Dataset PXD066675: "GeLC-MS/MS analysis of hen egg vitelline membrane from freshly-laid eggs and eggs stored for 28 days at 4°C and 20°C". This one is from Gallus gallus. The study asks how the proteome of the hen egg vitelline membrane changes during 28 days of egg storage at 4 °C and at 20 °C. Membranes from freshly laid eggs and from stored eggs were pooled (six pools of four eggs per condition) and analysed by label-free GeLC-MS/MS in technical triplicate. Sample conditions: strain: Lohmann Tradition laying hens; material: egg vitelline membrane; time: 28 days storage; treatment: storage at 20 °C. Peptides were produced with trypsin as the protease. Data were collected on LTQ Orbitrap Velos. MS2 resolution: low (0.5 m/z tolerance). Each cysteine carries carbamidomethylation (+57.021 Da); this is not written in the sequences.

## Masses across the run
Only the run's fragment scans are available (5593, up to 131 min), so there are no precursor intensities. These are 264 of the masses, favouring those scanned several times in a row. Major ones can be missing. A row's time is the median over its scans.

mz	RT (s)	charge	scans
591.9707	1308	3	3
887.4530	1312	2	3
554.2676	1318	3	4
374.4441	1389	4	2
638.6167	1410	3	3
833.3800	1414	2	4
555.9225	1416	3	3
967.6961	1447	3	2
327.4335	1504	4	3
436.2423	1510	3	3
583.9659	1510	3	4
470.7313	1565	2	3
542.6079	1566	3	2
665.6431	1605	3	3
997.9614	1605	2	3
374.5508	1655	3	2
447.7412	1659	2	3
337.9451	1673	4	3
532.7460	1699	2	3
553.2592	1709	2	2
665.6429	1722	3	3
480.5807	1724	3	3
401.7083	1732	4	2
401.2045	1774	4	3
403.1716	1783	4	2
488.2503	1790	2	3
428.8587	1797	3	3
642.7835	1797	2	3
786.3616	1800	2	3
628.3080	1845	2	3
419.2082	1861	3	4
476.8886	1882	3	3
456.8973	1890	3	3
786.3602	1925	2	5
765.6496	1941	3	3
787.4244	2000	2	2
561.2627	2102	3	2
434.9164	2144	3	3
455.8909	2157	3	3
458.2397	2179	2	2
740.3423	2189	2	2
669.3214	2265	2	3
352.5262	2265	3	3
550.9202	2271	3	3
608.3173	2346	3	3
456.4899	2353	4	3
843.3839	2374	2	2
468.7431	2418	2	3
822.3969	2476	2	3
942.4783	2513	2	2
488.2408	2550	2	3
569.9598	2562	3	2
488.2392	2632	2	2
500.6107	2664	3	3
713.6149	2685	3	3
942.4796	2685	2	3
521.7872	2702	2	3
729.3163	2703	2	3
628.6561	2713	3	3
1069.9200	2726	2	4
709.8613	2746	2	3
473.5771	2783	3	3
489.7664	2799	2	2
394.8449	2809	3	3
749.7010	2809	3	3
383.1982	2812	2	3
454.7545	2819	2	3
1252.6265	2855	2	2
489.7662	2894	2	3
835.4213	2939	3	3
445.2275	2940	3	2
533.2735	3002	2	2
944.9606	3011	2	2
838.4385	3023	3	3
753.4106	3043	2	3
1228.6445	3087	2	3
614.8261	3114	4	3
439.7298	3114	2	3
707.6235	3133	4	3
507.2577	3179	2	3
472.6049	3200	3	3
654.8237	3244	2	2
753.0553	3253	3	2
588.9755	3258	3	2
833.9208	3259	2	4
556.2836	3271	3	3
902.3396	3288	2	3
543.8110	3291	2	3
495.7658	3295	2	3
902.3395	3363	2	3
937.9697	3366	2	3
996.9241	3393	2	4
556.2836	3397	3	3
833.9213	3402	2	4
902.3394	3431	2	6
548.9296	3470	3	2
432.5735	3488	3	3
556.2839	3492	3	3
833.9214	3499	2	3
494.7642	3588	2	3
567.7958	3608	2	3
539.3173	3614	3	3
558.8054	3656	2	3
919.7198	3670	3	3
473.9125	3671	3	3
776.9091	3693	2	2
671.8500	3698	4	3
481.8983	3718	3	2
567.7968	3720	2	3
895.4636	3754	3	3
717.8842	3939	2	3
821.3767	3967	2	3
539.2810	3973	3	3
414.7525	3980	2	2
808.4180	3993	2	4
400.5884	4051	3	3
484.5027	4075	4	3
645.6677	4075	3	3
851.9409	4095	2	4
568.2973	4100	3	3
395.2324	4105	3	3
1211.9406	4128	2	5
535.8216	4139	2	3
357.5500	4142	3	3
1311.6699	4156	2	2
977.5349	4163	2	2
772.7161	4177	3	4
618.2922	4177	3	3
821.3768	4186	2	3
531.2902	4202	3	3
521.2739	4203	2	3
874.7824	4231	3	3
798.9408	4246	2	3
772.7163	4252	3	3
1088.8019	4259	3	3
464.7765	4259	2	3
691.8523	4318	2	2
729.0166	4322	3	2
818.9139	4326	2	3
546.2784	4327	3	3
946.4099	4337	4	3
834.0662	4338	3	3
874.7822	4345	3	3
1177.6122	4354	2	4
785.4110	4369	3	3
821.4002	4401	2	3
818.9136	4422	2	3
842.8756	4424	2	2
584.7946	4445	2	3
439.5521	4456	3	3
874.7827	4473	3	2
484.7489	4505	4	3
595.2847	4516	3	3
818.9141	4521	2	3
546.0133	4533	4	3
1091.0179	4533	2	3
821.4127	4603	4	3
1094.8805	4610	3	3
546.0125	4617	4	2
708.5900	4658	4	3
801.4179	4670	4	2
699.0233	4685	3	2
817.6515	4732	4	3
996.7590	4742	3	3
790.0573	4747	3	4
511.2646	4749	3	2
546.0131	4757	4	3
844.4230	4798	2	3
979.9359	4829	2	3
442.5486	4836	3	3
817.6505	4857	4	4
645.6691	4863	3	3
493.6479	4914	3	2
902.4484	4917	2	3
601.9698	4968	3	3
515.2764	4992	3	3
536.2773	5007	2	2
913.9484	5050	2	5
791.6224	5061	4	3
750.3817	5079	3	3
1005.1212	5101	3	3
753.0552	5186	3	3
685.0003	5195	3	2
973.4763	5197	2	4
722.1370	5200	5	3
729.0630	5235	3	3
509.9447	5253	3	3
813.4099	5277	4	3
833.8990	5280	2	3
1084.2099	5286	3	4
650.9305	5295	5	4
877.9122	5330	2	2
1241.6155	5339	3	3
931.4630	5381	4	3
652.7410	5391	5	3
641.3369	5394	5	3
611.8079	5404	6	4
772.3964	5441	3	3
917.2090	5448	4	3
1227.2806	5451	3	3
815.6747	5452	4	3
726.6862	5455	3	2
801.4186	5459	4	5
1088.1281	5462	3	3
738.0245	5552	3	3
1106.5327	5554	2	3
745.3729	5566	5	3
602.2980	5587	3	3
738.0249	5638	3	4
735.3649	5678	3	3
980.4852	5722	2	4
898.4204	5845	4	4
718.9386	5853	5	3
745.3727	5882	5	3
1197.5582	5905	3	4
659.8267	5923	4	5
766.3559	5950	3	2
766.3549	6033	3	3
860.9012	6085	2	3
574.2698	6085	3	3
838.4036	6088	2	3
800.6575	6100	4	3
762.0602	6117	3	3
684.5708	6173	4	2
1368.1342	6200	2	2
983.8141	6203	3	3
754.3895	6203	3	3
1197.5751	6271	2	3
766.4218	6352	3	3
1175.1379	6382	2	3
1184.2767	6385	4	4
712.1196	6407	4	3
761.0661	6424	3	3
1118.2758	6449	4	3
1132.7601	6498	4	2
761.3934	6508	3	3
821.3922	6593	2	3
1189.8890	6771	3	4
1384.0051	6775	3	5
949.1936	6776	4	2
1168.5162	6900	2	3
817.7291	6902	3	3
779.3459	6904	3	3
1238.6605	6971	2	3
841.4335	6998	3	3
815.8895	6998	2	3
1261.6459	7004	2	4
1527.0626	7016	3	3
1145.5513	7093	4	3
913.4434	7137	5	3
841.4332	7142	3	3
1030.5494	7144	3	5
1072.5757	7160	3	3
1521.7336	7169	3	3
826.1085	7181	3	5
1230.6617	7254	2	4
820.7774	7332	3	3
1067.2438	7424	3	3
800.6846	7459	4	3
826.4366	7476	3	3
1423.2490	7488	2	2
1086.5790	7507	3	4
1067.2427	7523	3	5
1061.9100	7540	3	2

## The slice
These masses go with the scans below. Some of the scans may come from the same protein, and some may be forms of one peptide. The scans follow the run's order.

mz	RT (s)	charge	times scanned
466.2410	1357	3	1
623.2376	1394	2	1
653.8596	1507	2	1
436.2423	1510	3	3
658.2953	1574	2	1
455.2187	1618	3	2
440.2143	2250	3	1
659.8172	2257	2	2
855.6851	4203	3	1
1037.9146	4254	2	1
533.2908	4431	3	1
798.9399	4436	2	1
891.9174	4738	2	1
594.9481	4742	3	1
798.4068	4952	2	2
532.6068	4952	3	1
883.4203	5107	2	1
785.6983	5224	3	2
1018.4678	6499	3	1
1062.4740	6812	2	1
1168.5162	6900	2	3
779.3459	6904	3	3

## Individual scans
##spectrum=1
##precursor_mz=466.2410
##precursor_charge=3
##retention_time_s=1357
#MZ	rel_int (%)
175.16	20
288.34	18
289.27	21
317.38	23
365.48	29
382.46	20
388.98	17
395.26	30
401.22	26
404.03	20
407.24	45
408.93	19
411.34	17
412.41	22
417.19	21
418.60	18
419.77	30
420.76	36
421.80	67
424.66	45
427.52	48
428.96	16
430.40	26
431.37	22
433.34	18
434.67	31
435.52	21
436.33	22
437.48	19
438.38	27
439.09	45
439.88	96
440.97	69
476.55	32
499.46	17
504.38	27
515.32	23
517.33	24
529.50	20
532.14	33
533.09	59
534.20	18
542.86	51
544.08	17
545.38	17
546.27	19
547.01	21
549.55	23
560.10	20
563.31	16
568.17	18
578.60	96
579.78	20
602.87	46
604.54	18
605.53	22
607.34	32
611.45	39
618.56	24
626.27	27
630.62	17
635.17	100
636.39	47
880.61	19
Proposed sequence: KLM[Oxidation]KDGPFGTMR
Confidence in the match: 98%
Ions assigned: 175.16 is y1+; 407.24 is y3+; 517.33 is b4+; 546.27 is b10++; 578.60 is y10++; 611.45 is y5+; 635.17 is y11++

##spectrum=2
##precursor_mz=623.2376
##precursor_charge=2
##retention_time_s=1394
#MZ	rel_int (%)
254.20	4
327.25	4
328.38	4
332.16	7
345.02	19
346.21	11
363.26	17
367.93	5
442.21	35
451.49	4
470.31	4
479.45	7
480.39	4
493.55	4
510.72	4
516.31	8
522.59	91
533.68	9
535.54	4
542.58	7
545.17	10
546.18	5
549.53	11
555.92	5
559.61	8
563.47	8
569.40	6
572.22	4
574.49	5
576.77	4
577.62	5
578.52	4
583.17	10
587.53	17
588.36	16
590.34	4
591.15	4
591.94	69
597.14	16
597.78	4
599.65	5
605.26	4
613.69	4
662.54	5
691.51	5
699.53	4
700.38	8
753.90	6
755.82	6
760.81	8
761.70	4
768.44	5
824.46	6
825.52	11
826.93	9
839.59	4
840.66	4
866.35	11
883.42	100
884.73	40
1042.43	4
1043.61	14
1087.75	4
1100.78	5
Proposed sequence: DSCPCM[Oxidation]FQGK
Confidence in the match: 98%
Ions assigned: 345.02 is b3-H2O+; 363.26 is b3+; 442.21 is b4-H2O+ or y7++; 479.45 is y4+; 522.59 is y8++; 866.35 is y7-NH3+; 883.42 is y7+; 1042.43 is b8+; 1043.61 is y8+

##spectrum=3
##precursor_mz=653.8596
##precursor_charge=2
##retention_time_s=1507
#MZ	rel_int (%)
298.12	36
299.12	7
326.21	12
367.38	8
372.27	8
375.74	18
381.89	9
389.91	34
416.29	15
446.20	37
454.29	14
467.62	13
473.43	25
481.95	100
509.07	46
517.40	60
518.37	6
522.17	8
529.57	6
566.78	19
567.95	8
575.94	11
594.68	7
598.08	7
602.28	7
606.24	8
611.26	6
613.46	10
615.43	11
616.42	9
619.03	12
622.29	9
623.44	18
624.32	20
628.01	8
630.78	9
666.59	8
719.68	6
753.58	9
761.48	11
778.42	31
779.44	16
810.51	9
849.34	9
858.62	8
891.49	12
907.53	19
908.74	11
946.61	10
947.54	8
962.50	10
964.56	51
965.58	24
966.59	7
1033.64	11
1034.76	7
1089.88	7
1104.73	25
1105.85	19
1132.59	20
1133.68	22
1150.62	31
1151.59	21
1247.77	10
Proposed sequence: RWGPGSHLAAVR
Confidence in the match: 99%
Ions assigned: 326.21 is b2-NH3+; 372.27 is a3+; 389.91 is b7++; 416.29 is y4+; 446.20 is b8++; 454.29 is y9++; 481.95 is b9++; 517.40 is b10++; 529.57 is y5+; 566.78 is b11++ or y11-H2O++; 575.94 is y11++; 624.32 is b6-NH3+; 753.58 is y7+; 778.42 is b7+; 779.44 is b7+ isotope; 810.51 is y8+; 891.49 is b8+; 907.53 is y9+; 962.50 is b9+; 964.56 is y10+; 965.58 is y10+ isotope; 1033.64 is b10+; 1034.76 is b10+ isotope; 1132.59 is b11+; 1150.62 is y11+; 1151.59 is y11+ isotope

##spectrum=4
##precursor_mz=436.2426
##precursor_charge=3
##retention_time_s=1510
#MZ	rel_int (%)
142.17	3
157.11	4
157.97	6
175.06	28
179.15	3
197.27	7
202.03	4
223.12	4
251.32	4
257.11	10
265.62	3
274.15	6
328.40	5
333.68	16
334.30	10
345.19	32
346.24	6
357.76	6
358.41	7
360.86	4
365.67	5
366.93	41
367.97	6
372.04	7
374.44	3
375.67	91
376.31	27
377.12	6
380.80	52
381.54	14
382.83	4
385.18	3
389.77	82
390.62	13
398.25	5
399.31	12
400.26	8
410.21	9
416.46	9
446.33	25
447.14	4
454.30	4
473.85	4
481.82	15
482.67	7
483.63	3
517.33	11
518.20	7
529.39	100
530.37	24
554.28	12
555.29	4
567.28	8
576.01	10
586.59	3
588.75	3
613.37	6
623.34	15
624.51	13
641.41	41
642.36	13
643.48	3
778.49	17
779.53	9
The same neutral mass as scan 3, in a different charge state and at about the same time. The peaks in common include scan 3's b7++, b8++, b9++, b10++, y4+, y5+, y9++ and y11++.
Proposed sequence: RWGPGSHLAAVR
Confidence in the match: 99%
Ions assigned: 175.06 is y1+; 257.11 is y2-NH3+; 274.15 is y2+; 333.68 is y6++; 345.19 is y3+; 380.80 is b7-H2O++; 389.77 is b7++; 399.31 is y4-NH3+; 416.46 is y4+; 446.33 is b8++; 454.30 is y9++; 481.82 is b9++; 517.33 is b10++; 529.39 is y5+; 530.37 is y5+ isotope; 554.28 is b5+; 555.29 is b5+ isotope; 576.01 is y11++; 623.34 is b6-H2O+; 641.41 is b6+; 642.36 is b6+ isotope; 778.49 is b7+; 779.53 is b7+ isotope

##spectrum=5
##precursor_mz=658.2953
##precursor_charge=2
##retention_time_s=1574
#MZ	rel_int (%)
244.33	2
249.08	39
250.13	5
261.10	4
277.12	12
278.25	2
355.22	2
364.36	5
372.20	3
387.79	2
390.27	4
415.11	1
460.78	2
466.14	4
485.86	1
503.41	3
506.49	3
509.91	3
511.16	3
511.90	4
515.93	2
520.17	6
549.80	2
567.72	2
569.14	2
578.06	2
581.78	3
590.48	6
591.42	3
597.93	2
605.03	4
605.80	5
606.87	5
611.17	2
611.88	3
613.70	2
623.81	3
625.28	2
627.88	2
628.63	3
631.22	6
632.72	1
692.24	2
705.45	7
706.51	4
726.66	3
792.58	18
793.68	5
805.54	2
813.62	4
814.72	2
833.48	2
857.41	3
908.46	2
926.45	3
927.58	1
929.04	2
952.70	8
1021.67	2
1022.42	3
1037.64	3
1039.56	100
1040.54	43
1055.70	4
Proposed sequence: YISCSDSLENK
Confidence in the match: 99%
Ions assigned: 244.33 is y2-NH3+; 249.08 is a2+; 277.12 is b2+; 364.36 is b3+; 390.27 is y3+; 503.41 is y4+; 506.49 is b4-H2O+; 590.48 is y5+; 591.42 is y5+ isotope; 705.45 is y6+; 706.51 is y6+ isotope; 792.58 is y7+; 793.68 is y7+ isotope; 813.62 is b7+; 814.72 is b7+ isotope; 908.46 is b8-H2O+; 926.45 is b8+; 927.58 is b8+ isotope; 952.70 is y8+; 1037.64 is b9-H2O+; 1039.56 is y9+; 1040.54 is y9+ isotope; 1055.70 is b9+

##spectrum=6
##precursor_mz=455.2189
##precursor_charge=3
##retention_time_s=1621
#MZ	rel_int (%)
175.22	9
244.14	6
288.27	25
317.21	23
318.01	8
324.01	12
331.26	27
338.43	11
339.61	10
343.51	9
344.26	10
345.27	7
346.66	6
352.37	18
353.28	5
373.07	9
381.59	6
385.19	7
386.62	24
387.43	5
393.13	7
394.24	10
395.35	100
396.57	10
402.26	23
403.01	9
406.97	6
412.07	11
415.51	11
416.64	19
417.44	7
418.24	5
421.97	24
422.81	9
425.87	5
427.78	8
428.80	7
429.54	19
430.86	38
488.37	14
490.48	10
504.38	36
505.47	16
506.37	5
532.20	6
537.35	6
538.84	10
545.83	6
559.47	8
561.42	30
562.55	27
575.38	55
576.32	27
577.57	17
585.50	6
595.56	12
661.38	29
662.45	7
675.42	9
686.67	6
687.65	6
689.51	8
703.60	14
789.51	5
Proposed sequence: unassigned

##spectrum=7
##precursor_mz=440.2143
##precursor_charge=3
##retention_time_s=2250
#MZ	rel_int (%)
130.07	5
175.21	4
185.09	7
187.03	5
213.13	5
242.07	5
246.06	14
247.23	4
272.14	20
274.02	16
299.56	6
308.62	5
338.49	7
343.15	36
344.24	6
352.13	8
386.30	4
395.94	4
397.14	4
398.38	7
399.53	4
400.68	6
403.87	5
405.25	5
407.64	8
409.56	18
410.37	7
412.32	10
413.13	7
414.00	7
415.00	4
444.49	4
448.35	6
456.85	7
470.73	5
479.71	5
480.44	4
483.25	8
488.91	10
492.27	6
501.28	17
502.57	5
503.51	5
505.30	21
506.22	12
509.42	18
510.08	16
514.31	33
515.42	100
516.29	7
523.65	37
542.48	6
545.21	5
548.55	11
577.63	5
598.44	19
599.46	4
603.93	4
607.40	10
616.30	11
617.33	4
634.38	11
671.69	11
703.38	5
Proposed sequence: SWRWSDGTAPR
Confidence in the match: 99%
Ions assigned: 246.06 is a2+; 272.14 is y2+; 274.02 is b2+; 343.15 is y3+; 352.13 is y7++ or b5++; 409.56 is b6++; 488.91 is b8++; 501.28 is y5+; 514.31 is y9-H2O++; 515.42 is b9-H2O++; 523.65 is y9++; 607.40 is y10-H2O++; 616.30 is y6+ or b4+

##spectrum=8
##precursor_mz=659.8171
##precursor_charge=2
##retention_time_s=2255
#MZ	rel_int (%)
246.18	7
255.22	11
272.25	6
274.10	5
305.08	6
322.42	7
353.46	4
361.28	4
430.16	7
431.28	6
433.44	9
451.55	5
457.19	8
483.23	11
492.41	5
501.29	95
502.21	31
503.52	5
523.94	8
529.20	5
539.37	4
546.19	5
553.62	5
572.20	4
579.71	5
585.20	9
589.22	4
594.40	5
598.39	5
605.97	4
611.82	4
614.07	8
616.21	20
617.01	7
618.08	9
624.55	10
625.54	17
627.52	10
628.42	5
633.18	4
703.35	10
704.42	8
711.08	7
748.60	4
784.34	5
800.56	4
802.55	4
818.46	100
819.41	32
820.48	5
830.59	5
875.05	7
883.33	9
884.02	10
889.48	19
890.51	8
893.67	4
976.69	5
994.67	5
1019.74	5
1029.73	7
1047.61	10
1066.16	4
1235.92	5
Same neutral mass as scan 7, at another charge and at about the same time. The peaks in common include scan 7's b2+, y2+ and y5+.
Proposed sequence: SWRWSDGTAPR
Confidence in the match: 99%
Ions assigned: 246.18 is a2+; 255.22 is y2-NH3+; 272.25 is y2+; 274.10 is b2+; 430.16 is b3+; 483.23 is y5-H2O+; 501.29 is y5+; 502.21 is y5+ isotope; 616.21 is b4+ or y6+; 703.35 is y7+ or b5+; 818.46 is b6+; 819.41 is b6+ isotope; 889.48 is y8+; 890.51 is y8+ isotope; 1047.61 is b9+

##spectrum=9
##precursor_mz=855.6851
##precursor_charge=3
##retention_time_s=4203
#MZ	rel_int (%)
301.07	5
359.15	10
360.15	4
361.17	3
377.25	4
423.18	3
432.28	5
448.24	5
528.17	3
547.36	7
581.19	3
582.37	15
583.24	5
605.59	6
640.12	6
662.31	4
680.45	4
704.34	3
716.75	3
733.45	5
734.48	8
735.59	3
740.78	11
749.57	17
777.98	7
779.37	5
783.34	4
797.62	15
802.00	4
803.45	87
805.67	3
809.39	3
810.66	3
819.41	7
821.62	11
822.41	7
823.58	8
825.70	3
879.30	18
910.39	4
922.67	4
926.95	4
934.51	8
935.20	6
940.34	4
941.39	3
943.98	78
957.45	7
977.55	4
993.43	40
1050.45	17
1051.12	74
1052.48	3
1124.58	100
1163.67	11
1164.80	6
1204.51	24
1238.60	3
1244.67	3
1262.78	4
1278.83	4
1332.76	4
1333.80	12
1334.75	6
Proposed sequence: ASCFDVEDSFEDPCSNSVDKEK
Confidence in the match: 90%
Ions assigned: 301.07 is b3-H2O+; 448.24 is b4-H2O+; 581.19 is b5+; 582.37 is y10++; 680.45 is b6+; 704.34 is y12++; 777.98 is y13++; 803.45 is y20+++; 809.39 is b7+; 819.41 is y7+; 821.62 is y14++ or b14-H2O++; 879.30 is y15++; 1050.45 is y18++; 1163.67 is y10+; 1164.80 is y10+ isotope

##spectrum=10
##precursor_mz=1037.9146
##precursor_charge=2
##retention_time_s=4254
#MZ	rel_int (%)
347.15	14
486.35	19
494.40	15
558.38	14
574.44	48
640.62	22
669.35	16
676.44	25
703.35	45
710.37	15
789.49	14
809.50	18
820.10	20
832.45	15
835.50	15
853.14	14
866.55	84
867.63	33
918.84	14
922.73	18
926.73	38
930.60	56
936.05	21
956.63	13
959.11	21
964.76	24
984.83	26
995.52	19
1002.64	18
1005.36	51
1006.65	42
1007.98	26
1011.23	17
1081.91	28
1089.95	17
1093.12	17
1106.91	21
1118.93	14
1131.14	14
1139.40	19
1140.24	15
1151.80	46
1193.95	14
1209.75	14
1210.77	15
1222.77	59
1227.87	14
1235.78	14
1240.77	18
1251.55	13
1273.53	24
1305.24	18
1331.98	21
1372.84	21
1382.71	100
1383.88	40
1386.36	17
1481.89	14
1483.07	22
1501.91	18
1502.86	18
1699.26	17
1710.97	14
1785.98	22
Proposed sequence: CESGCVCADGLYENLDGR
Confidence in the match: 99%
Ions assigned: 347.15 is y3+; 574.44 is y5+; 703.35 is y6+; 835.50 is b7-H2O+; 866.55 is y7+; 867.63 is y7+ isotope; 1151.80 is y10+; 1209.75 is b11+; 1222.77 is y11+; 1372.84 is b12+; 1382.71 is y12+; 1383.88 is y12+ isotope; 1481.89 is y13+; 1785.98 is y16+

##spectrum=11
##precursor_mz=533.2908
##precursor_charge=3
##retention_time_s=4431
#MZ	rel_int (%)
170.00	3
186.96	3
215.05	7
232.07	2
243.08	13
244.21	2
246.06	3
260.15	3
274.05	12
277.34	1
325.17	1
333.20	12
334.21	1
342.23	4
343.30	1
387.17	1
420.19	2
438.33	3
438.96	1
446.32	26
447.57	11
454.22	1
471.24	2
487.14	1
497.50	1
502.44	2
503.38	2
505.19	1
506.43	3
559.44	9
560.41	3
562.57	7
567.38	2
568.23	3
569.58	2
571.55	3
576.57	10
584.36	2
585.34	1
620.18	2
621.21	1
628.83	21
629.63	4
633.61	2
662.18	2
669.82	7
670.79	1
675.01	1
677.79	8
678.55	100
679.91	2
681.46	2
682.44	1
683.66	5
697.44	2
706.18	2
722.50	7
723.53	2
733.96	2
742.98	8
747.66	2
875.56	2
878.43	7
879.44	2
Proposed sequence: LEVN[Deamidated]KYQYLITGR
Confidence in the match: 60%
Could also be: LEVNKYQ[Deamidated]YLITGR (prob. 30%)
Ions assigned (best match): 232.07 is y2+; 243.08 is b2+; 333.20 is y3+; 342.23 is b3+; 446.32 is y4+; 559.44 is y5+; 560.41 is y5+ isotope; 571.55 is y9++; 576.57 is b9++; 628.83 is y10++; 633.61 is b10++; 678.55 is y11++; 722.50 is y6+; 723.53 is y6+ isotope; 742.98 is y12++

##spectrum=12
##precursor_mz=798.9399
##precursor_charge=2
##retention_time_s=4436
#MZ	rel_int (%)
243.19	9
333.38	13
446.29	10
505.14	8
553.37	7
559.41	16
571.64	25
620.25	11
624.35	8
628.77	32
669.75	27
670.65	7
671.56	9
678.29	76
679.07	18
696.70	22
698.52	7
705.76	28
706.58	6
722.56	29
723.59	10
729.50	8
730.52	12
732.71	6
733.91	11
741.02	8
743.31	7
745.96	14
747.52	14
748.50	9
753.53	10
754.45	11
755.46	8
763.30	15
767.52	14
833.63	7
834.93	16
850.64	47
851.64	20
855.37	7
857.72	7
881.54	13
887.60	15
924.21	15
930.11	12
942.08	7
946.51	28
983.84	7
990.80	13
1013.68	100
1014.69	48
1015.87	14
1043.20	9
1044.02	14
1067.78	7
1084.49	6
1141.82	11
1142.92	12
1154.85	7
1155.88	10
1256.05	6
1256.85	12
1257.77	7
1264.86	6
Proposed sequence: LEVNKYQYLITGR
Confidence in the match: 99%
Ions assigned: 243.19 is b2+; 333.38 is y3+; 446.29 is y4+; 559.41 is y5+; 571.64 is y9++; 628.77 is y10++; 678.29 is y11++; 722.56 is y6+; 723.59 is y6+ isotope; 729.50 is b6-H2O+; 730.52 is b6-NH3+; 747.52 is b6+; 748.50 is b6+ isotope; 833.63 is y7-NH3+; 850.64 is y7+; 851.64 is y7+ isotope; 857.72 is b7-H2O+; 1013.68 is y8+; 1014.69 is y8+ isotope; 1141.82 is y9+; 1264.86 is b10+

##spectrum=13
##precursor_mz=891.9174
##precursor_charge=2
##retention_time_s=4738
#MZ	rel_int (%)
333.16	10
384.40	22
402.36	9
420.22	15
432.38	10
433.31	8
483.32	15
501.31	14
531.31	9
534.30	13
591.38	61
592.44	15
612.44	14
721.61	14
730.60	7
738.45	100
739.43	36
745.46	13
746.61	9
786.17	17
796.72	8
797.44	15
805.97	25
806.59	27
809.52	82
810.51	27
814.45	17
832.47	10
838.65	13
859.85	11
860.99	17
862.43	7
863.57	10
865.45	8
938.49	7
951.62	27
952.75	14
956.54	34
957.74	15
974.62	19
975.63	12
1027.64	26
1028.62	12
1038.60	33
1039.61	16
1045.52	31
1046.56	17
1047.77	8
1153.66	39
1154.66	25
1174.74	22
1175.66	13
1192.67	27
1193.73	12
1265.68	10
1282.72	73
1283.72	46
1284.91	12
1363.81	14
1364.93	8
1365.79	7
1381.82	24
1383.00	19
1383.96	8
Proposed sequence: TATGAVEDSAAAFGNSWK
Confidence in the match: 99%
Ions assigned: 333.16 is y2+; 384.40 is b5-H2O+; 402.36 is b5+; 420.22 is y3+; 483.32 is b6-H2O+; 501.31 is b6+; 534.30 is y4+; 591.38 is y5+; 592.44 is y5+ isotope; 612.44 is b7-H2O+; 738.45 is y6+; 739.43 is y6+ isotope; 745.46 is b8+; 805.97 is y16++; 809.52 is y7+; 810.51 is y7+ isotope; 814.45 is b9-H2O+; 832.47 is b9+; 862.43 is y8-H2O+; 951.62 is y9+; 952.75 is y9+ isotope; 956.54 is b11-H2O+; 957.74 is b11-H2O+ isotope; 974.62 is b11+; 975.63 is b11+ isotope; 1027.64 is b12-H2O+; 1028.62 is b12-H2O+ isotope; 1038.60 is y10+; 1039.61 is y10+ isotope; 1045.52 is b12+; 1046.56 is b12+ isotope; 1153.66 is y11+; 1154.66 is y11+ isotope; 1174.74 is b13-H2O+; 1175.66 is b13-H2O+ isotope; 1192.67 is b13+; 1193.73 is b13+ isotope; 1265.68 is y12-NH3+; 1282.72 is y12+; 1283.72 is y12+ isotope; 1363.81 is b15+; 1364.93 is b15+ isotope; 1381.82 is y13+; 1383.00 is y13+ isotope

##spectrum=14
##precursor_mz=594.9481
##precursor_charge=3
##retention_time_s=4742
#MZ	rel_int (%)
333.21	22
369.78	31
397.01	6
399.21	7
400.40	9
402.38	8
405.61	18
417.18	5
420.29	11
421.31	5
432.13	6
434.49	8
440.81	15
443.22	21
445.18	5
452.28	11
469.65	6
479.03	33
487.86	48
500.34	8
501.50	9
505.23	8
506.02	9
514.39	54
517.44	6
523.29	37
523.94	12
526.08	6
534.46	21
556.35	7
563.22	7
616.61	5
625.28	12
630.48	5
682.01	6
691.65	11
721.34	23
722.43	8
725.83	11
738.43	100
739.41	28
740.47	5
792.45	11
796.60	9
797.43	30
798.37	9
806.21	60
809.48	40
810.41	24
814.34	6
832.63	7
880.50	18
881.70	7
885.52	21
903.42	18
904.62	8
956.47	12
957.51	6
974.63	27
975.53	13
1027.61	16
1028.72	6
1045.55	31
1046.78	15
The same neutral mass as scan 13, at another charge and at about the same time. The peaks in common include scan 13's b11+, b12+, y2+, y3+, y4+, y6+, y7+ and y16++.
Proposed sequence: TATGAVEDSAAAFGNSWK
Confidence in the match: 99%
Ions assigned: 333.21 is y2+; 369.78 is y6++; 420.29 is y3+; 440.81 is y8++; 443.22 is b10-H2O++; 452.28 is b10++; 479.03 is b11-H2O++; 487.86 is b11++; 514.39 is b12-H2O++; 523.29 is b12++; 534.46 is y4+; 625.28 is b14++; 630.48 is b7+; 691.65 is y13++; 725.83 is b16++; 738.43 is y6+; 739.41 is y6+ isotope; 792.45 is y7-NH3+; 806.21 is y16++; 809.48 is y7+; 810.41 is y7+ isotope; 880.50 is y8+; 881.70 is y8+ isotope; 903.42 is b10+; 904.62 is b10+ isotope; 956.47 is b11-H2O+; 957.51 is b11-H2O+ isotope; 974.63 is b11+; 975.53 is b11+ isotope; 1045.55 is b12+

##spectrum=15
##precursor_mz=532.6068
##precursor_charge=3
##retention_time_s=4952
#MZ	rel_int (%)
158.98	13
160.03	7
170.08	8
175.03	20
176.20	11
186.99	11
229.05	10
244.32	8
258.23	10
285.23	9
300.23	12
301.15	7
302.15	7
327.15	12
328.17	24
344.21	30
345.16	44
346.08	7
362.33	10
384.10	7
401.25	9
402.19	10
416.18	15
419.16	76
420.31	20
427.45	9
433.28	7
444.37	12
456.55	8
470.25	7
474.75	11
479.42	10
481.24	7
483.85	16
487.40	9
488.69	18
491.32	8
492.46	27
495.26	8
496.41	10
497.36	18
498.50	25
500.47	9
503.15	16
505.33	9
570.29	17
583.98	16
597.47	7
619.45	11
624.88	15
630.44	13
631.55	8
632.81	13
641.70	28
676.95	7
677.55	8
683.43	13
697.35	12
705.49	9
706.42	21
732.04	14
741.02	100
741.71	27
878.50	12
Proposed sequence: GWAPPDKTIINATDP
Confidence in the match: 99%
Ions assigned: 158.98 is Imm-W; 384.10 is a4+; 427.45 is b8++; 481.24 is a5+; 483.85 is b9++; 491.32 is b5-H2O+; 597.47 is b11++; 630.44 is y6+; 641.70 is y12++; 676.95 is y13++; 683.43 is b13++; 732.04 is b14-H2O++; 741.02 is b14++

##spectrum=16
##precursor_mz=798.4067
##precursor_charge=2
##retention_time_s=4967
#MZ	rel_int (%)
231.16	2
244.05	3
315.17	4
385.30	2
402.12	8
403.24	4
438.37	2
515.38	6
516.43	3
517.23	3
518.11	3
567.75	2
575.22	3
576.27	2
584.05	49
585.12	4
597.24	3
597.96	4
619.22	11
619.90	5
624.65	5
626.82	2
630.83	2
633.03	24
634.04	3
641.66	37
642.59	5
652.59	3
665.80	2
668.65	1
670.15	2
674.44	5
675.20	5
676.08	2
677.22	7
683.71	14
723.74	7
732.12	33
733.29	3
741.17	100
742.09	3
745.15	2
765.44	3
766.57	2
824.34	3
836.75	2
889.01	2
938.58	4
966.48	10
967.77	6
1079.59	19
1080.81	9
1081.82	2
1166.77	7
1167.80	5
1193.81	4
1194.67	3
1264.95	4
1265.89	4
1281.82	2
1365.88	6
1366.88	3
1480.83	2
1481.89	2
The same neutral mass as scan 15, at another charge and at about the same time. Recurring here: that scan's b13++, b14++ and y12++.
Proposed sequence: GWAPPDKTIINATDP
Confidence in the match: 99%
Ions assigned: 231.16 is y2+; 244.05 is b2+; 315.17 is b3+; 403.24 is y4+; 517.23 is y5+; 584.05 is y11-H2O++; 641.66 is y12++; 683.71 is b13++; 732.12 is b14-H2O++; 741.17 is b14++; 938.58 is a9+; 966.48 is b9+; 1079.59 is b10+; 1365.88 is b13+; 1366.88 is b13+ isotope; 1480.83 is b14+; 1481.89 is b14+ isotope

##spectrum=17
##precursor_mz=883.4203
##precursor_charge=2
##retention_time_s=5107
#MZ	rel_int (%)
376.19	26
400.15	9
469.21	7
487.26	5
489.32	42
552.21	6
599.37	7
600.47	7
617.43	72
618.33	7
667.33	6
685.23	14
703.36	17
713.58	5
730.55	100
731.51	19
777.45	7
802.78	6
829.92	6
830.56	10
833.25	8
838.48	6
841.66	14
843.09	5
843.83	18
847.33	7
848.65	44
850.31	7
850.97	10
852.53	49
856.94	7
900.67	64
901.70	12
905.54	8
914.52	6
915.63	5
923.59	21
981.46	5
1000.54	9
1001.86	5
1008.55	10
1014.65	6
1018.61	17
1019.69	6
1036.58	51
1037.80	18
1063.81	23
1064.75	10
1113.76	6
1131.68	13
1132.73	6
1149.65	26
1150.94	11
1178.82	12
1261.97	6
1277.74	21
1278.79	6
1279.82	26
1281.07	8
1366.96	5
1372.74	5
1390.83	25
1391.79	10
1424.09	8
Proposed sequence: no confident match

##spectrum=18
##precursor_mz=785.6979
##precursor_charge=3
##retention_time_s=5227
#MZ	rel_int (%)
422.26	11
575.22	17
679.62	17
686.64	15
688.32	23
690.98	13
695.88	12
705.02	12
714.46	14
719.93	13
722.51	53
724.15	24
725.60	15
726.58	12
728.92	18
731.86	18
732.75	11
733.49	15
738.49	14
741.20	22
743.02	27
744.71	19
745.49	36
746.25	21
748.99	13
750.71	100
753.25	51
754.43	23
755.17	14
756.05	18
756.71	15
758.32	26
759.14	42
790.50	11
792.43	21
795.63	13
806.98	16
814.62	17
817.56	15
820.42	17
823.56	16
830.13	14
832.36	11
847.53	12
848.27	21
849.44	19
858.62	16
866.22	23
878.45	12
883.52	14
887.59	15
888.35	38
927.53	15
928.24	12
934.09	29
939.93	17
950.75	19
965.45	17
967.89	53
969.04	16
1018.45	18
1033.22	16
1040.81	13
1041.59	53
Proposed sequence: CNFCNAVVESNGTLTLSHFGK
Confidence in the match: 90%
Ions assigned: 422.26 is b3+; 575.22 is y5+; 688.32 is y6+; 695.88 is y13++; 745.49 is y14++; 848.27 is b7-H2O+; 866.22 is b7+; 887.59 is y17++; 965.45 is b8+; 967.89 is y18++

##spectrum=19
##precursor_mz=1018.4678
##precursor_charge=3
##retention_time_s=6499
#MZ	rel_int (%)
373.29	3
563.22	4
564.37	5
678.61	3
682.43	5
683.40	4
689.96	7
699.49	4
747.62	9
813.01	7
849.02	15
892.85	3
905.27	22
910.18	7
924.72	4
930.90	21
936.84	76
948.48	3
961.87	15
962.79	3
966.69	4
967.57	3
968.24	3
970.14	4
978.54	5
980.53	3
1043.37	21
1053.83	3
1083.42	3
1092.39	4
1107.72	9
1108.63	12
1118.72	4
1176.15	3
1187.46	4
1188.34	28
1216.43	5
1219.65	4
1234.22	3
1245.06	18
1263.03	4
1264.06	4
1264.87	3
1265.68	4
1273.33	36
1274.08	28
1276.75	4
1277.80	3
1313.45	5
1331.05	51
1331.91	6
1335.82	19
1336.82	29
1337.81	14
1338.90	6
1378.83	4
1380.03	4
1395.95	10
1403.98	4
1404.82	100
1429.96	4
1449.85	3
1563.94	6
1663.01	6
Proposed sequence: FVFDGNCEYILAMDGCNVNRPLSSFK
Confidence in the match: 99%
Ions assigned: 563.22 is y5-H2O+; 564.37 is y5-NH3+; 747.62 is y13++; 813.01 is y14++; 905.27 is y16++; 936.84 is y24+++; 948.48 is y8+; 961.87 is y17++; 1043.37 is y18++; 1107.72 is y19++; 1187.46 is y20++; 1245.06 is y21++; 1273.33 is y22++; 1331.05 is y23++; 1336.82 is b23++; 1378.83 is y12+; 1395.95 is y24-NH3++

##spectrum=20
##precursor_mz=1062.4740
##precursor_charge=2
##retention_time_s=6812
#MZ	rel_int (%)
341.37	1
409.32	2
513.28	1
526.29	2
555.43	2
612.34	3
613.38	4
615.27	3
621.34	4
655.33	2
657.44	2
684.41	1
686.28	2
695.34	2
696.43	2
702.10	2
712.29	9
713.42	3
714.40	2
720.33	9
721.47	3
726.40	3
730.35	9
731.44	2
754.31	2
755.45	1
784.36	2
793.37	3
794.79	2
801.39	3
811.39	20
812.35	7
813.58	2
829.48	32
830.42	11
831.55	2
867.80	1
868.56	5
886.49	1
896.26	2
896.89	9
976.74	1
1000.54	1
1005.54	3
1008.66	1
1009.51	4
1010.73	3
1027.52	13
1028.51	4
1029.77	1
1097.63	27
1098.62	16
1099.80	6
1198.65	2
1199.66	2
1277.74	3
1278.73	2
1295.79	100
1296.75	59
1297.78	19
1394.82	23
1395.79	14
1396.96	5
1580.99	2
Proposed sequence: DGCGPGWVPTPGGCLGFFSR
Confidence in the match: 99%
Ions assigned: 409.32 is y3+; 526.29 is b6-H2O+; 613.38 is y5+; 712.29 is b7-H2O+; 713.42 is b7-H2O+ isotope; 726.40 is y6+; 730.35 is b7+; 731.44 is b7+ isotope; 801.39 is a8+; 811.39 is b8-H2O+; 829.48 is b8+; 830.42 is b8+ isotope; 886.49 is y7+; 896.89 is y17++; 1000.54 is y9+; 1009.51 is b10-H2O+; 1027.52 is b10+; 1028.51 is b10+ isotope; 1097.63 is y10+; 1098.62 is y10+ isotope; 1277.74 is y12-H2O+; 1295.79 is y12+; 1296.75 is y12+ isotope; 1394.82 is y13+; 1395.79 is y13+ isotope

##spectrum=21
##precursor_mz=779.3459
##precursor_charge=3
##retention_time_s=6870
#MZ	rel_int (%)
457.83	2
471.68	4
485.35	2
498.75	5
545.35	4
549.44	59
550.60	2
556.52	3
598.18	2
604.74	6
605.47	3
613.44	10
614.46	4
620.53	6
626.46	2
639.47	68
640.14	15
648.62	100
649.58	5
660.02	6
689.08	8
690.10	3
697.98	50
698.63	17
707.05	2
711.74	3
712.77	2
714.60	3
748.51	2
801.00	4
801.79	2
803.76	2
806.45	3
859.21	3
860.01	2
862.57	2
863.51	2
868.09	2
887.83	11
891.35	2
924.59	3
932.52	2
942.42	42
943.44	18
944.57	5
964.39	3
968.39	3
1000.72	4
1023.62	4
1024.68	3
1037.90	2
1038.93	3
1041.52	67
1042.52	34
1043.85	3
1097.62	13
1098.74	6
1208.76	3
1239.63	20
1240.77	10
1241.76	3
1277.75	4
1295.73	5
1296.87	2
Against scan 20, the neutral mass is about 212.08 Da heavier. Recurring here: that scan's y5+, y10+ and y12+. Shifted by that mass: scan 20's b7+ to 942.42 (b9+ here), b8+ to 1041.52 (b10+ here), b10+ to 1239.63 (b12+ here).
Proposed sequence: DPDGCGPGWVPTPGGCLGFFSR
Confidence in the match: 90%
Ions assigned: 545.35 is b5+; 549.44 is y10++; 556.52 is y4+; 613.44 is y5+; 614.46 is y5+ isotope; 639.47 is y12-H2O++; 640.14 is y12-NH3++; 648.62 is y12++; 689.08 is y13-H2O++ or b14-NH3++; 697.98 is y13++; 862.57 is b17++; 942.42 is b9+; 943.44 is b9+ isotope; 1041.52 is b10+; 1042.52 is b10+ isotope; 1097.62 is y10+; 1098.74 is y10+ isotope; 1239.63 is b12+; 1240.77 is b12+ isotope; 1277.75 is y12-H2O+; 1295.73 is y12+; 1296.87 is y12+ isotope

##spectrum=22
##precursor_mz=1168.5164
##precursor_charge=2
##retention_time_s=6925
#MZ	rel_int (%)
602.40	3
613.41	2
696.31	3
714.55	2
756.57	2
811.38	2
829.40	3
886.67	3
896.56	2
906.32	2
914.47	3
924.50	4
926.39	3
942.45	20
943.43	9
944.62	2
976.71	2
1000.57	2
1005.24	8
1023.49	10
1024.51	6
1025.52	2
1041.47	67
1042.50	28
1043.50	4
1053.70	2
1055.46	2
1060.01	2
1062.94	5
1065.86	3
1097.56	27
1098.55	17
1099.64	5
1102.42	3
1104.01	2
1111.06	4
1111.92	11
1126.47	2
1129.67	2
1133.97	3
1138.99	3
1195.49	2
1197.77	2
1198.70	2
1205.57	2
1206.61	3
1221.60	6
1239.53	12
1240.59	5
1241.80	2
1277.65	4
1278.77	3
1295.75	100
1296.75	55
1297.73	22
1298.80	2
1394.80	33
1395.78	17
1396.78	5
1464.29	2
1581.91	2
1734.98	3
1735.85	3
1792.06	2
Same neutral mass as scan 21, in a different charge state. The peaks in common include scan 21's b9+, b10+, b12+, y5+, y10+ and y12+.
Proposed sequence: DPDGCGPGWVPTPGGCLGFFSR
Confidence in the match: 99%
Ions assigned: 602.40 is b6+; 613.41 is y5+; 886.67 is y7+; 896.56 is y17++; 914.47 is a9+; 924.50 is b9-H2O+; 926.39 is y8-NH3+; 942.45 is b9+; 1000.57 is y9+; 1005.24 is y19++; 1023.49 is b10-H2O+; 1024.51 is b10-H2O+ isotope; 1041.47 is b10+; 1042.50 is b10+ isotope; 1097.56 is y10+; 1098.55 is y10+ isotope; 1111.06 is y21++; 1221.60 is b12-H2O+; 1239.53 is b12+; 1240.59 is b12+ isotope; 1277.65 is y12-H2O+; 1295.75 is y12+; 1296.75 is y12+ isotope; 1394.80 is y13+; 1395.78 is y13+ isotope; 1734.98 is y16+; 1735.85 is y16+ isotope; 1792.06 is y17+

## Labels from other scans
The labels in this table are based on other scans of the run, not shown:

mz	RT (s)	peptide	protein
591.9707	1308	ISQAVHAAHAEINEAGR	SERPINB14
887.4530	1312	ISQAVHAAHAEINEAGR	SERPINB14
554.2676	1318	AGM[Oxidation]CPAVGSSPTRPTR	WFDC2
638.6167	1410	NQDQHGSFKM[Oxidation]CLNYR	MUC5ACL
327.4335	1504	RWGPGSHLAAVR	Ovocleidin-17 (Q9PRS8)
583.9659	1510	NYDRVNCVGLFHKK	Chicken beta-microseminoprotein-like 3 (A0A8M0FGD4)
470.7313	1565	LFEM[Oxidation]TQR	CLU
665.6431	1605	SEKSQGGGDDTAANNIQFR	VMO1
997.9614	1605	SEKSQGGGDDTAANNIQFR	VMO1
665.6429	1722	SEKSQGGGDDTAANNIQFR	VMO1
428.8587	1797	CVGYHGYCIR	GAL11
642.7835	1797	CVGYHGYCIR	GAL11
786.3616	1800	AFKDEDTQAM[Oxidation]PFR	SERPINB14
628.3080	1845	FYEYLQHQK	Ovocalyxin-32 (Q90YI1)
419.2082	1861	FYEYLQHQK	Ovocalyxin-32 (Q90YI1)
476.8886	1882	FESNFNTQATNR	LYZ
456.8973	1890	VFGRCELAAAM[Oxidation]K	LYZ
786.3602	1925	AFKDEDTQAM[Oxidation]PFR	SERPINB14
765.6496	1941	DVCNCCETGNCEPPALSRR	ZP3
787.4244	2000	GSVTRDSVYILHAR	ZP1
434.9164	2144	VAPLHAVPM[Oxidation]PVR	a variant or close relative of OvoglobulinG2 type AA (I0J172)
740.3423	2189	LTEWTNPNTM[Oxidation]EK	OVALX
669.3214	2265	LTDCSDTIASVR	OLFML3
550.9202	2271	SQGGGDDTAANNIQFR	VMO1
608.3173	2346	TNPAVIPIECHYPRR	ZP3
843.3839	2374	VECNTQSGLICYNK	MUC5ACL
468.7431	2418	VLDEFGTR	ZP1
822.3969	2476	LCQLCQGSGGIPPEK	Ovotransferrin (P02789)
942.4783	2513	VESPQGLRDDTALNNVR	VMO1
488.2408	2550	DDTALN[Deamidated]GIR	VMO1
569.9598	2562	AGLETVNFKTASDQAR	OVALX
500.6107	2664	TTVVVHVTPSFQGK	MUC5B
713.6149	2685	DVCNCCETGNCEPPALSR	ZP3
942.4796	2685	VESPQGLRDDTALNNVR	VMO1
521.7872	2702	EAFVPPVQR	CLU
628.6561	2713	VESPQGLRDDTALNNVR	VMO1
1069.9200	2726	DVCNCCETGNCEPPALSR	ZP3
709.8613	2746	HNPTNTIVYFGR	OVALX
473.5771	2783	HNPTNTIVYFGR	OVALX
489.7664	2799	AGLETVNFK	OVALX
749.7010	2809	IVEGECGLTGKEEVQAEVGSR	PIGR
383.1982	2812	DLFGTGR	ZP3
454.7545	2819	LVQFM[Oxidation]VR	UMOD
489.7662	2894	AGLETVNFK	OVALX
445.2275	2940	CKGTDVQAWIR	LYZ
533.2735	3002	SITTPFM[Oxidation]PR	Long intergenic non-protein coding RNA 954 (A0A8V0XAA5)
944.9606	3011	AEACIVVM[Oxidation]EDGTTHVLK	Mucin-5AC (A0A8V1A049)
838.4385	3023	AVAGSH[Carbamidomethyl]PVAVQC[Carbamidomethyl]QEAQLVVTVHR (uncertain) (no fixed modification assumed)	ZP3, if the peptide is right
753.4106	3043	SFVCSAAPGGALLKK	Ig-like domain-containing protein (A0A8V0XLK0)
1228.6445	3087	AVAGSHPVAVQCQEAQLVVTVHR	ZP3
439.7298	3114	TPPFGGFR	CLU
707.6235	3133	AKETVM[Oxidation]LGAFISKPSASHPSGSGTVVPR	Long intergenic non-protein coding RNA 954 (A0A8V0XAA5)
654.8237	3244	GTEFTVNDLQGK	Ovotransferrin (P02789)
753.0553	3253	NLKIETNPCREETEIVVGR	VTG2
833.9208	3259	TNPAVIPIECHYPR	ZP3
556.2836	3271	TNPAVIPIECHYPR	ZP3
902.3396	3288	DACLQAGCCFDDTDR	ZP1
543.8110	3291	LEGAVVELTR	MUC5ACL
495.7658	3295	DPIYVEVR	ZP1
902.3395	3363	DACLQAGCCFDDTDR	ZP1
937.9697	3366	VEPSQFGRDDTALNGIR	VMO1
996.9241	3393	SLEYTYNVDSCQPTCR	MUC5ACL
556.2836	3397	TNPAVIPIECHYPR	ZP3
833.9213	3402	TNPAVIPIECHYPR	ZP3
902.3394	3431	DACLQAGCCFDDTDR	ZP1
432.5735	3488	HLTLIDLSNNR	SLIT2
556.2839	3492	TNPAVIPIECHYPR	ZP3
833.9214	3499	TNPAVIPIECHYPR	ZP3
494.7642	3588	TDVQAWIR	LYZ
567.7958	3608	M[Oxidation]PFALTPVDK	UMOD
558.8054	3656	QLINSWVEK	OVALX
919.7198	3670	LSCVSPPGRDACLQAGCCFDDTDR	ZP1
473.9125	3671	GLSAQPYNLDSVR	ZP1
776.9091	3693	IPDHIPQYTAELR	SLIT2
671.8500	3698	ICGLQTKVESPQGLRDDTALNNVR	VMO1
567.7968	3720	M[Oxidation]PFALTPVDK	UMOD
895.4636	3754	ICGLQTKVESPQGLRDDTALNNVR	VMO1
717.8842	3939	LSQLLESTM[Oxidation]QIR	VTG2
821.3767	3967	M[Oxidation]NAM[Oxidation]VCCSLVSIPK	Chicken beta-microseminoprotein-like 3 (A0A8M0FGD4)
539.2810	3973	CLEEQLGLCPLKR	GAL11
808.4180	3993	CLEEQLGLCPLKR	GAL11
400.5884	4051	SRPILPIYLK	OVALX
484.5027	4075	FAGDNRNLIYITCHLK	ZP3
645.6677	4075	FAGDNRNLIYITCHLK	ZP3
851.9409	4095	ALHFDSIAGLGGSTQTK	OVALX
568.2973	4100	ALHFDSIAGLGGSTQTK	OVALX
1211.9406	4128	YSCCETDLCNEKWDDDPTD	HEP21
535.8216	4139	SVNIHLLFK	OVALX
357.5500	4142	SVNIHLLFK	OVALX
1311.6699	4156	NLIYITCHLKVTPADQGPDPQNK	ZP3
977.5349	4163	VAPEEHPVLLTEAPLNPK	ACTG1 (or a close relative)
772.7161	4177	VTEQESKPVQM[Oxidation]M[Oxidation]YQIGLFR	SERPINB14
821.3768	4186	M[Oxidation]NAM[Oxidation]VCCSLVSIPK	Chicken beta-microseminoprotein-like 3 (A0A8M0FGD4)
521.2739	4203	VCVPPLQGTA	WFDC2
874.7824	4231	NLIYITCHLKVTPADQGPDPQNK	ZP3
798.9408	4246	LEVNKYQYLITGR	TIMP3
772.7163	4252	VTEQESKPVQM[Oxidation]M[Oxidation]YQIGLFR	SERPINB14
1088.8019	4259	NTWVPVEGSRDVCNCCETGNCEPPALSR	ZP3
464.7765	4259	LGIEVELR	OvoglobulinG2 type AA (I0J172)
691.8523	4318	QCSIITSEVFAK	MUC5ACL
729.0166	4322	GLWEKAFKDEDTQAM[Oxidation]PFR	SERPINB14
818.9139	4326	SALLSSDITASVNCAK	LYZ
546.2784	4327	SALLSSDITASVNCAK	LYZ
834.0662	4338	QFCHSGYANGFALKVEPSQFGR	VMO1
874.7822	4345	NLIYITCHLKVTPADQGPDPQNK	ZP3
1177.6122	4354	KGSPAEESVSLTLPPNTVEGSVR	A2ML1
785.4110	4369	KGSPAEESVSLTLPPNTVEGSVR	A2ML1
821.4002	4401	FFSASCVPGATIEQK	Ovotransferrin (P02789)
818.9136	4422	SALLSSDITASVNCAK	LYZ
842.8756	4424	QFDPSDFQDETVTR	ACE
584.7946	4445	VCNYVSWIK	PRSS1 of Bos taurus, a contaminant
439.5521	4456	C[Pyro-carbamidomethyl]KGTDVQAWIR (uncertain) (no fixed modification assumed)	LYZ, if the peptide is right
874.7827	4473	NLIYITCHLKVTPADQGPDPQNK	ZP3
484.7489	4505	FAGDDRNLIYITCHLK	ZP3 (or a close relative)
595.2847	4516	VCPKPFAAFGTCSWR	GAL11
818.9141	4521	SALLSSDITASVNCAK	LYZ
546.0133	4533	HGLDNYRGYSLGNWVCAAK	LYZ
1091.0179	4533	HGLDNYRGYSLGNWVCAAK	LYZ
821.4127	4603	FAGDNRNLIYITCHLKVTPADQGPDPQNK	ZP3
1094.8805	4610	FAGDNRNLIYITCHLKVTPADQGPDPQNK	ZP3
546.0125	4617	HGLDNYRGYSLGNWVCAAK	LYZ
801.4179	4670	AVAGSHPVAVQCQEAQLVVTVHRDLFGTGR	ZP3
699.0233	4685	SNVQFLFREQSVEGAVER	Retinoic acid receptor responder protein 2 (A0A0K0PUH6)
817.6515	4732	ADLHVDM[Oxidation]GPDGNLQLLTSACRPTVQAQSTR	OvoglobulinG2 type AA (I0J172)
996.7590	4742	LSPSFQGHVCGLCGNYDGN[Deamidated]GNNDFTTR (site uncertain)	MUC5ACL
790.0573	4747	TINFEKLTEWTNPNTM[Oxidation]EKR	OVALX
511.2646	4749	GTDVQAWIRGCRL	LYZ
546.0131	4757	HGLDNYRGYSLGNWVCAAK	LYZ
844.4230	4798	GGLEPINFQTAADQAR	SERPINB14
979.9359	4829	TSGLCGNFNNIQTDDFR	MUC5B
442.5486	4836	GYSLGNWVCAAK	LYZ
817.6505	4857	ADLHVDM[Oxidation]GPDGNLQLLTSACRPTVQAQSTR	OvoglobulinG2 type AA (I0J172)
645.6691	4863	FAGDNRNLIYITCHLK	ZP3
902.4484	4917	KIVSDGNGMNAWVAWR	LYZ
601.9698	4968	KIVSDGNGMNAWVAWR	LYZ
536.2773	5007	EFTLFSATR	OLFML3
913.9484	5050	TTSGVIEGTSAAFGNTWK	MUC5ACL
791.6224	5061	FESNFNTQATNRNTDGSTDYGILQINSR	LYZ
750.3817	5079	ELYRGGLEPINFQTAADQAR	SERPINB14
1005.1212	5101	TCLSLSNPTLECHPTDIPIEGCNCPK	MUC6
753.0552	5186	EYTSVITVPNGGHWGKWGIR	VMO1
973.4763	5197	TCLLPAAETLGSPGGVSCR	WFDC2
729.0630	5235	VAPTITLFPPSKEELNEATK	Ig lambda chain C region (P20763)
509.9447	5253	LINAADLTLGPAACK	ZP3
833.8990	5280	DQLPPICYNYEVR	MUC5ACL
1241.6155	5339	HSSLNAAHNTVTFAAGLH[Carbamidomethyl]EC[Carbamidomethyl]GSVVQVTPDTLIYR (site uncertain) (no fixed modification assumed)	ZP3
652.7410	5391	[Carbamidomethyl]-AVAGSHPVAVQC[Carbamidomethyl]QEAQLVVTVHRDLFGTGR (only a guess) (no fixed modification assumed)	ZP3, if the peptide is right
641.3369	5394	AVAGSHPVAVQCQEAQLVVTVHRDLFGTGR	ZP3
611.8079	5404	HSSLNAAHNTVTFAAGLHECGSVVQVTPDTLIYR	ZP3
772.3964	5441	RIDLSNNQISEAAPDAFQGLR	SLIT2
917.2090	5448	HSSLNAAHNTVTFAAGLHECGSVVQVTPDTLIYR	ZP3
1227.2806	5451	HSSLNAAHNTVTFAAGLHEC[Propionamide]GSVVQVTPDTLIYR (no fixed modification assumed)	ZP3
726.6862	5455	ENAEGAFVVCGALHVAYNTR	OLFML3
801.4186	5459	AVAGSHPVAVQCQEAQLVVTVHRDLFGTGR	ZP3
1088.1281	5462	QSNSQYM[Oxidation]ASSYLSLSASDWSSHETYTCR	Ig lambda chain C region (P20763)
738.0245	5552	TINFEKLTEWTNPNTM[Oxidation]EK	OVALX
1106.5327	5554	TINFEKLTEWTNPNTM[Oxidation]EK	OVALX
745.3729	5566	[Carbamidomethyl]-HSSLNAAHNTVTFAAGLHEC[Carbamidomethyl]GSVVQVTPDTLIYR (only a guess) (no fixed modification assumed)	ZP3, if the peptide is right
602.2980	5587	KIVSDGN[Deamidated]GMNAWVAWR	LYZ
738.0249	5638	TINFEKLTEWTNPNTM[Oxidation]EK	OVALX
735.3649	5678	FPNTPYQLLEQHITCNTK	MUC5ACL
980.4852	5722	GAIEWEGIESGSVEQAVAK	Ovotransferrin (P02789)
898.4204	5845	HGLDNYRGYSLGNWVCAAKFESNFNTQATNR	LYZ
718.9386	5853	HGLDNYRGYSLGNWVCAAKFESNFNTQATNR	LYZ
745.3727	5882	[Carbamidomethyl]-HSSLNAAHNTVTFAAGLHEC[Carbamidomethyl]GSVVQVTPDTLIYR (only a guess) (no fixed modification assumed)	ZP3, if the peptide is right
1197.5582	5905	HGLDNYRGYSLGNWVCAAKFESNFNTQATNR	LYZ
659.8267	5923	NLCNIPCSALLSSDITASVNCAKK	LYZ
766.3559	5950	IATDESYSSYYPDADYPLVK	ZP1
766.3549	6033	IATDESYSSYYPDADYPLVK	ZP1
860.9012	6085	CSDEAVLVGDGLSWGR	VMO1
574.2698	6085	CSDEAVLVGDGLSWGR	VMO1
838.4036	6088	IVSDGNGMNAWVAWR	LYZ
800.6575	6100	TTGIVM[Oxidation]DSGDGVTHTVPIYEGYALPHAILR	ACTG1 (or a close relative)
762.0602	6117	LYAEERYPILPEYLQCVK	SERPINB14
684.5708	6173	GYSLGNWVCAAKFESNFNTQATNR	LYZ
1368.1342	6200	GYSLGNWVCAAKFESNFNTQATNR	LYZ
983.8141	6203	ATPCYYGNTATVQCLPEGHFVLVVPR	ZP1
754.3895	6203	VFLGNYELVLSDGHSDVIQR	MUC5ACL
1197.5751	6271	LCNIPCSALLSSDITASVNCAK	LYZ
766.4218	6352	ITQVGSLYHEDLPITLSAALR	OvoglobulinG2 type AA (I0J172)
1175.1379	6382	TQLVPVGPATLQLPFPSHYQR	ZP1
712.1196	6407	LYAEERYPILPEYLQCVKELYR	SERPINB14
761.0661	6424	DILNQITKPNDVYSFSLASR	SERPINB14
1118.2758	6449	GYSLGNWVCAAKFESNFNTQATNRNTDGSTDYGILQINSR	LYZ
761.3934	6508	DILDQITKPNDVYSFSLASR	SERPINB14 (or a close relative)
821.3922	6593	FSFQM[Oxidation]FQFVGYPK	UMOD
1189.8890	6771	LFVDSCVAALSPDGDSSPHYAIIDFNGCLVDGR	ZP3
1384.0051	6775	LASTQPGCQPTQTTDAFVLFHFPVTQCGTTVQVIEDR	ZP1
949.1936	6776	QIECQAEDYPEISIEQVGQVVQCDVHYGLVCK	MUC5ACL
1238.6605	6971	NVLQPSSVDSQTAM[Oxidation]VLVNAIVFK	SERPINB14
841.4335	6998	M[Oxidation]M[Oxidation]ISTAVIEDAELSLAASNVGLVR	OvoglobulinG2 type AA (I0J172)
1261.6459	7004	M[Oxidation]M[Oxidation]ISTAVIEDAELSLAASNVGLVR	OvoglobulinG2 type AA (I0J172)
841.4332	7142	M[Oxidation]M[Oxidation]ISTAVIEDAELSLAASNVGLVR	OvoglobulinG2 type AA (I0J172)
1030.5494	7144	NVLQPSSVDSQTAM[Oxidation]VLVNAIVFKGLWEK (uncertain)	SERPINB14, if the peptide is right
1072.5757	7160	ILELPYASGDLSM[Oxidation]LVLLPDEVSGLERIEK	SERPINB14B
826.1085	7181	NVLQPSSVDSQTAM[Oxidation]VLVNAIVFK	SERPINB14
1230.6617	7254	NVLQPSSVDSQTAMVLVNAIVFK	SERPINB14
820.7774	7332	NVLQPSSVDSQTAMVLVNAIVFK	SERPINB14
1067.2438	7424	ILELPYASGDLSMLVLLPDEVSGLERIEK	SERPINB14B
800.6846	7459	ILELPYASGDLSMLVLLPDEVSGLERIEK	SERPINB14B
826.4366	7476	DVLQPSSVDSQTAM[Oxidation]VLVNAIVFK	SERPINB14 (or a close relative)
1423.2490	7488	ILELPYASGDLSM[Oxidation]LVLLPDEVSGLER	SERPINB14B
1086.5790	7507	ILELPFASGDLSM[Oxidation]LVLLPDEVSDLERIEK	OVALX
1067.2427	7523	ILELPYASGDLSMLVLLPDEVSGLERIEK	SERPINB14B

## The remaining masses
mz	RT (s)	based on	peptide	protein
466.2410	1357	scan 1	KLM[Oxidation]KDGPFGTMR	TIMP3
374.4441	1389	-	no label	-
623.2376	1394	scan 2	DSCPCM[Oxidation]FQGK	MUC5B
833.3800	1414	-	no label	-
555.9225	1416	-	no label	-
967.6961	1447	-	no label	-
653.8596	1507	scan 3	RWGPGSHLAAVR	Ovocleidin-17 (Q9PRS8)
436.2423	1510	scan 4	RWGPGSHLAAVR	Ovocleidin-17 (Q9PRS8)
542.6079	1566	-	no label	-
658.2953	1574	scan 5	YISCSDSLENK	MUC6
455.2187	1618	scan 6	no label	-
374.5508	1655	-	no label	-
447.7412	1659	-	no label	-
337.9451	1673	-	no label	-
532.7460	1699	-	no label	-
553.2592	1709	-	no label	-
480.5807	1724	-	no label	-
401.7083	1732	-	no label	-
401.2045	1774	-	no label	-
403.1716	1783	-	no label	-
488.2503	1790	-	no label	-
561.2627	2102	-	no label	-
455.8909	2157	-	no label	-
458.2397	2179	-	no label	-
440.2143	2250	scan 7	SWRWSDGTAPR	Ovocleidin-17 (Q9PRS8)
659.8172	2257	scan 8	SWRWSDGTAPR	Ovocleidin-17 (Q9PRS8)
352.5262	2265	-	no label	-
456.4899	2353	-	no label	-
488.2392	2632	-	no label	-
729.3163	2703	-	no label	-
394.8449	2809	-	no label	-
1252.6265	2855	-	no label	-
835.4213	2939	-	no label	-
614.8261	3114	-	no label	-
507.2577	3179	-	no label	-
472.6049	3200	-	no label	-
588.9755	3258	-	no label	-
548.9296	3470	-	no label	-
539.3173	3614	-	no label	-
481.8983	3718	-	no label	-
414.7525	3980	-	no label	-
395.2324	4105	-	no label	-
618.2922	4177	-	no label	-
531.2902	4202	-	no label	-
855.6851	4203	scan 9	ASCFDVEDSFEDPCSNSVDKEK	MUC5B
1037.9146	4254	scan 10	CESGCVCADGLYENLDGR	MUC6
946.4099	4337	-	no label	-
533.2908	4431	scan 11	LEVN[Deamidated]KYQYLITGR (site uncertain)	TIMP3
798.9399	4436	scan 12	LEVNKYQYLITGR	TIMP3
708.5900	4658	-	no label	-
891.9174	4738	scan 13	TATGAVEDSAAAFGNSWK	MUC5B
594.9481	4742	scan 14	TATGAVEDSAAAFGNSWK	MUC5B
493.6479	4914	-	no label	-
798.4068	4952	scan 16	GWAPPDKTIINATDP	TIMP3
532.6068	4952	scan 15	GWAPPDKTIINATDP	TIMP3
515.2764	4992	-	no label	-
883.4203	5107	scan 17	no label	-
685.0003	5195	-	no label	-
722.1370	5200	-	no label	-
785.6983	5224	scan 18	CNFCNAVVESNGTLTLSHFGK	Ovomucoid (P01005)
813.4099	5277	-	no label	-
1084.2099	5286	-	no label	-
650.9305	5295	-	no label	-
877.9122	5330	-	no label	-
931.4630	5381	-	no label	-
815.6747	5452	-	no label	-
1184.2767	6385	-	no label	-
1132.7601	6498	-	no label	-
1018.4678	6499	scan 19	FVFDGNCEYILAMDGCNVNRPLSSFK	MUC6
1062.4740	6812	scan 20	DGCGPGWVPTPGGCLGFFSR	Ovocleidin-17 (Q9PRS8)
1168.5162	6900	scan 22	DPDGCGPGWVPTPGGCLGFFSR	Ovocleidin-17 (Q9PRS8)
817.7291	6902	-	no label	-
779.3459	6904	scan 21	DPDGCGPGWVPTPGGCLGFFSR	Ovocleidin-17 (Q9PRS8)
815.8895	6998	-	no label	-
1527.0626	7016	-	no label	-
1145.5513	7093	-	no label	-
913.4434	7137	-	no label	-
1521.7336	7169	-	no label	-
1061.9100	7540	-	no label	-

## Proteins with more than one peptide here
- Scans 1, 11, 12, 15 and 16: 3 peptides of Metalloproteinase inhibitor 3 (TIMP3, P26652). These scans cover residues 51-62, 96-108 and 198-212 of its 212 residues.
- Scans 2, 9, 13 and 14: 3 peptides of Mucin-5B (MUC5B, Q98UI9). These scans cover residues 358-367, 547-564 and 567-588 of its 2108 residues.
- Scans 3, 4, 7, 8, 20, 21 and 22: 4 peptides of Ovocleidin-17 (Q9PRS8). These scans cover residues 1-22, 35-46 and 87-97 of its 142 residues.
- Scans 5, 10 and 19: 3 peptides of Mucin-6 (MUC6, F1NBL0). These scans cover residues 725-735, 758-775 and 839-864 of its 1185 residues.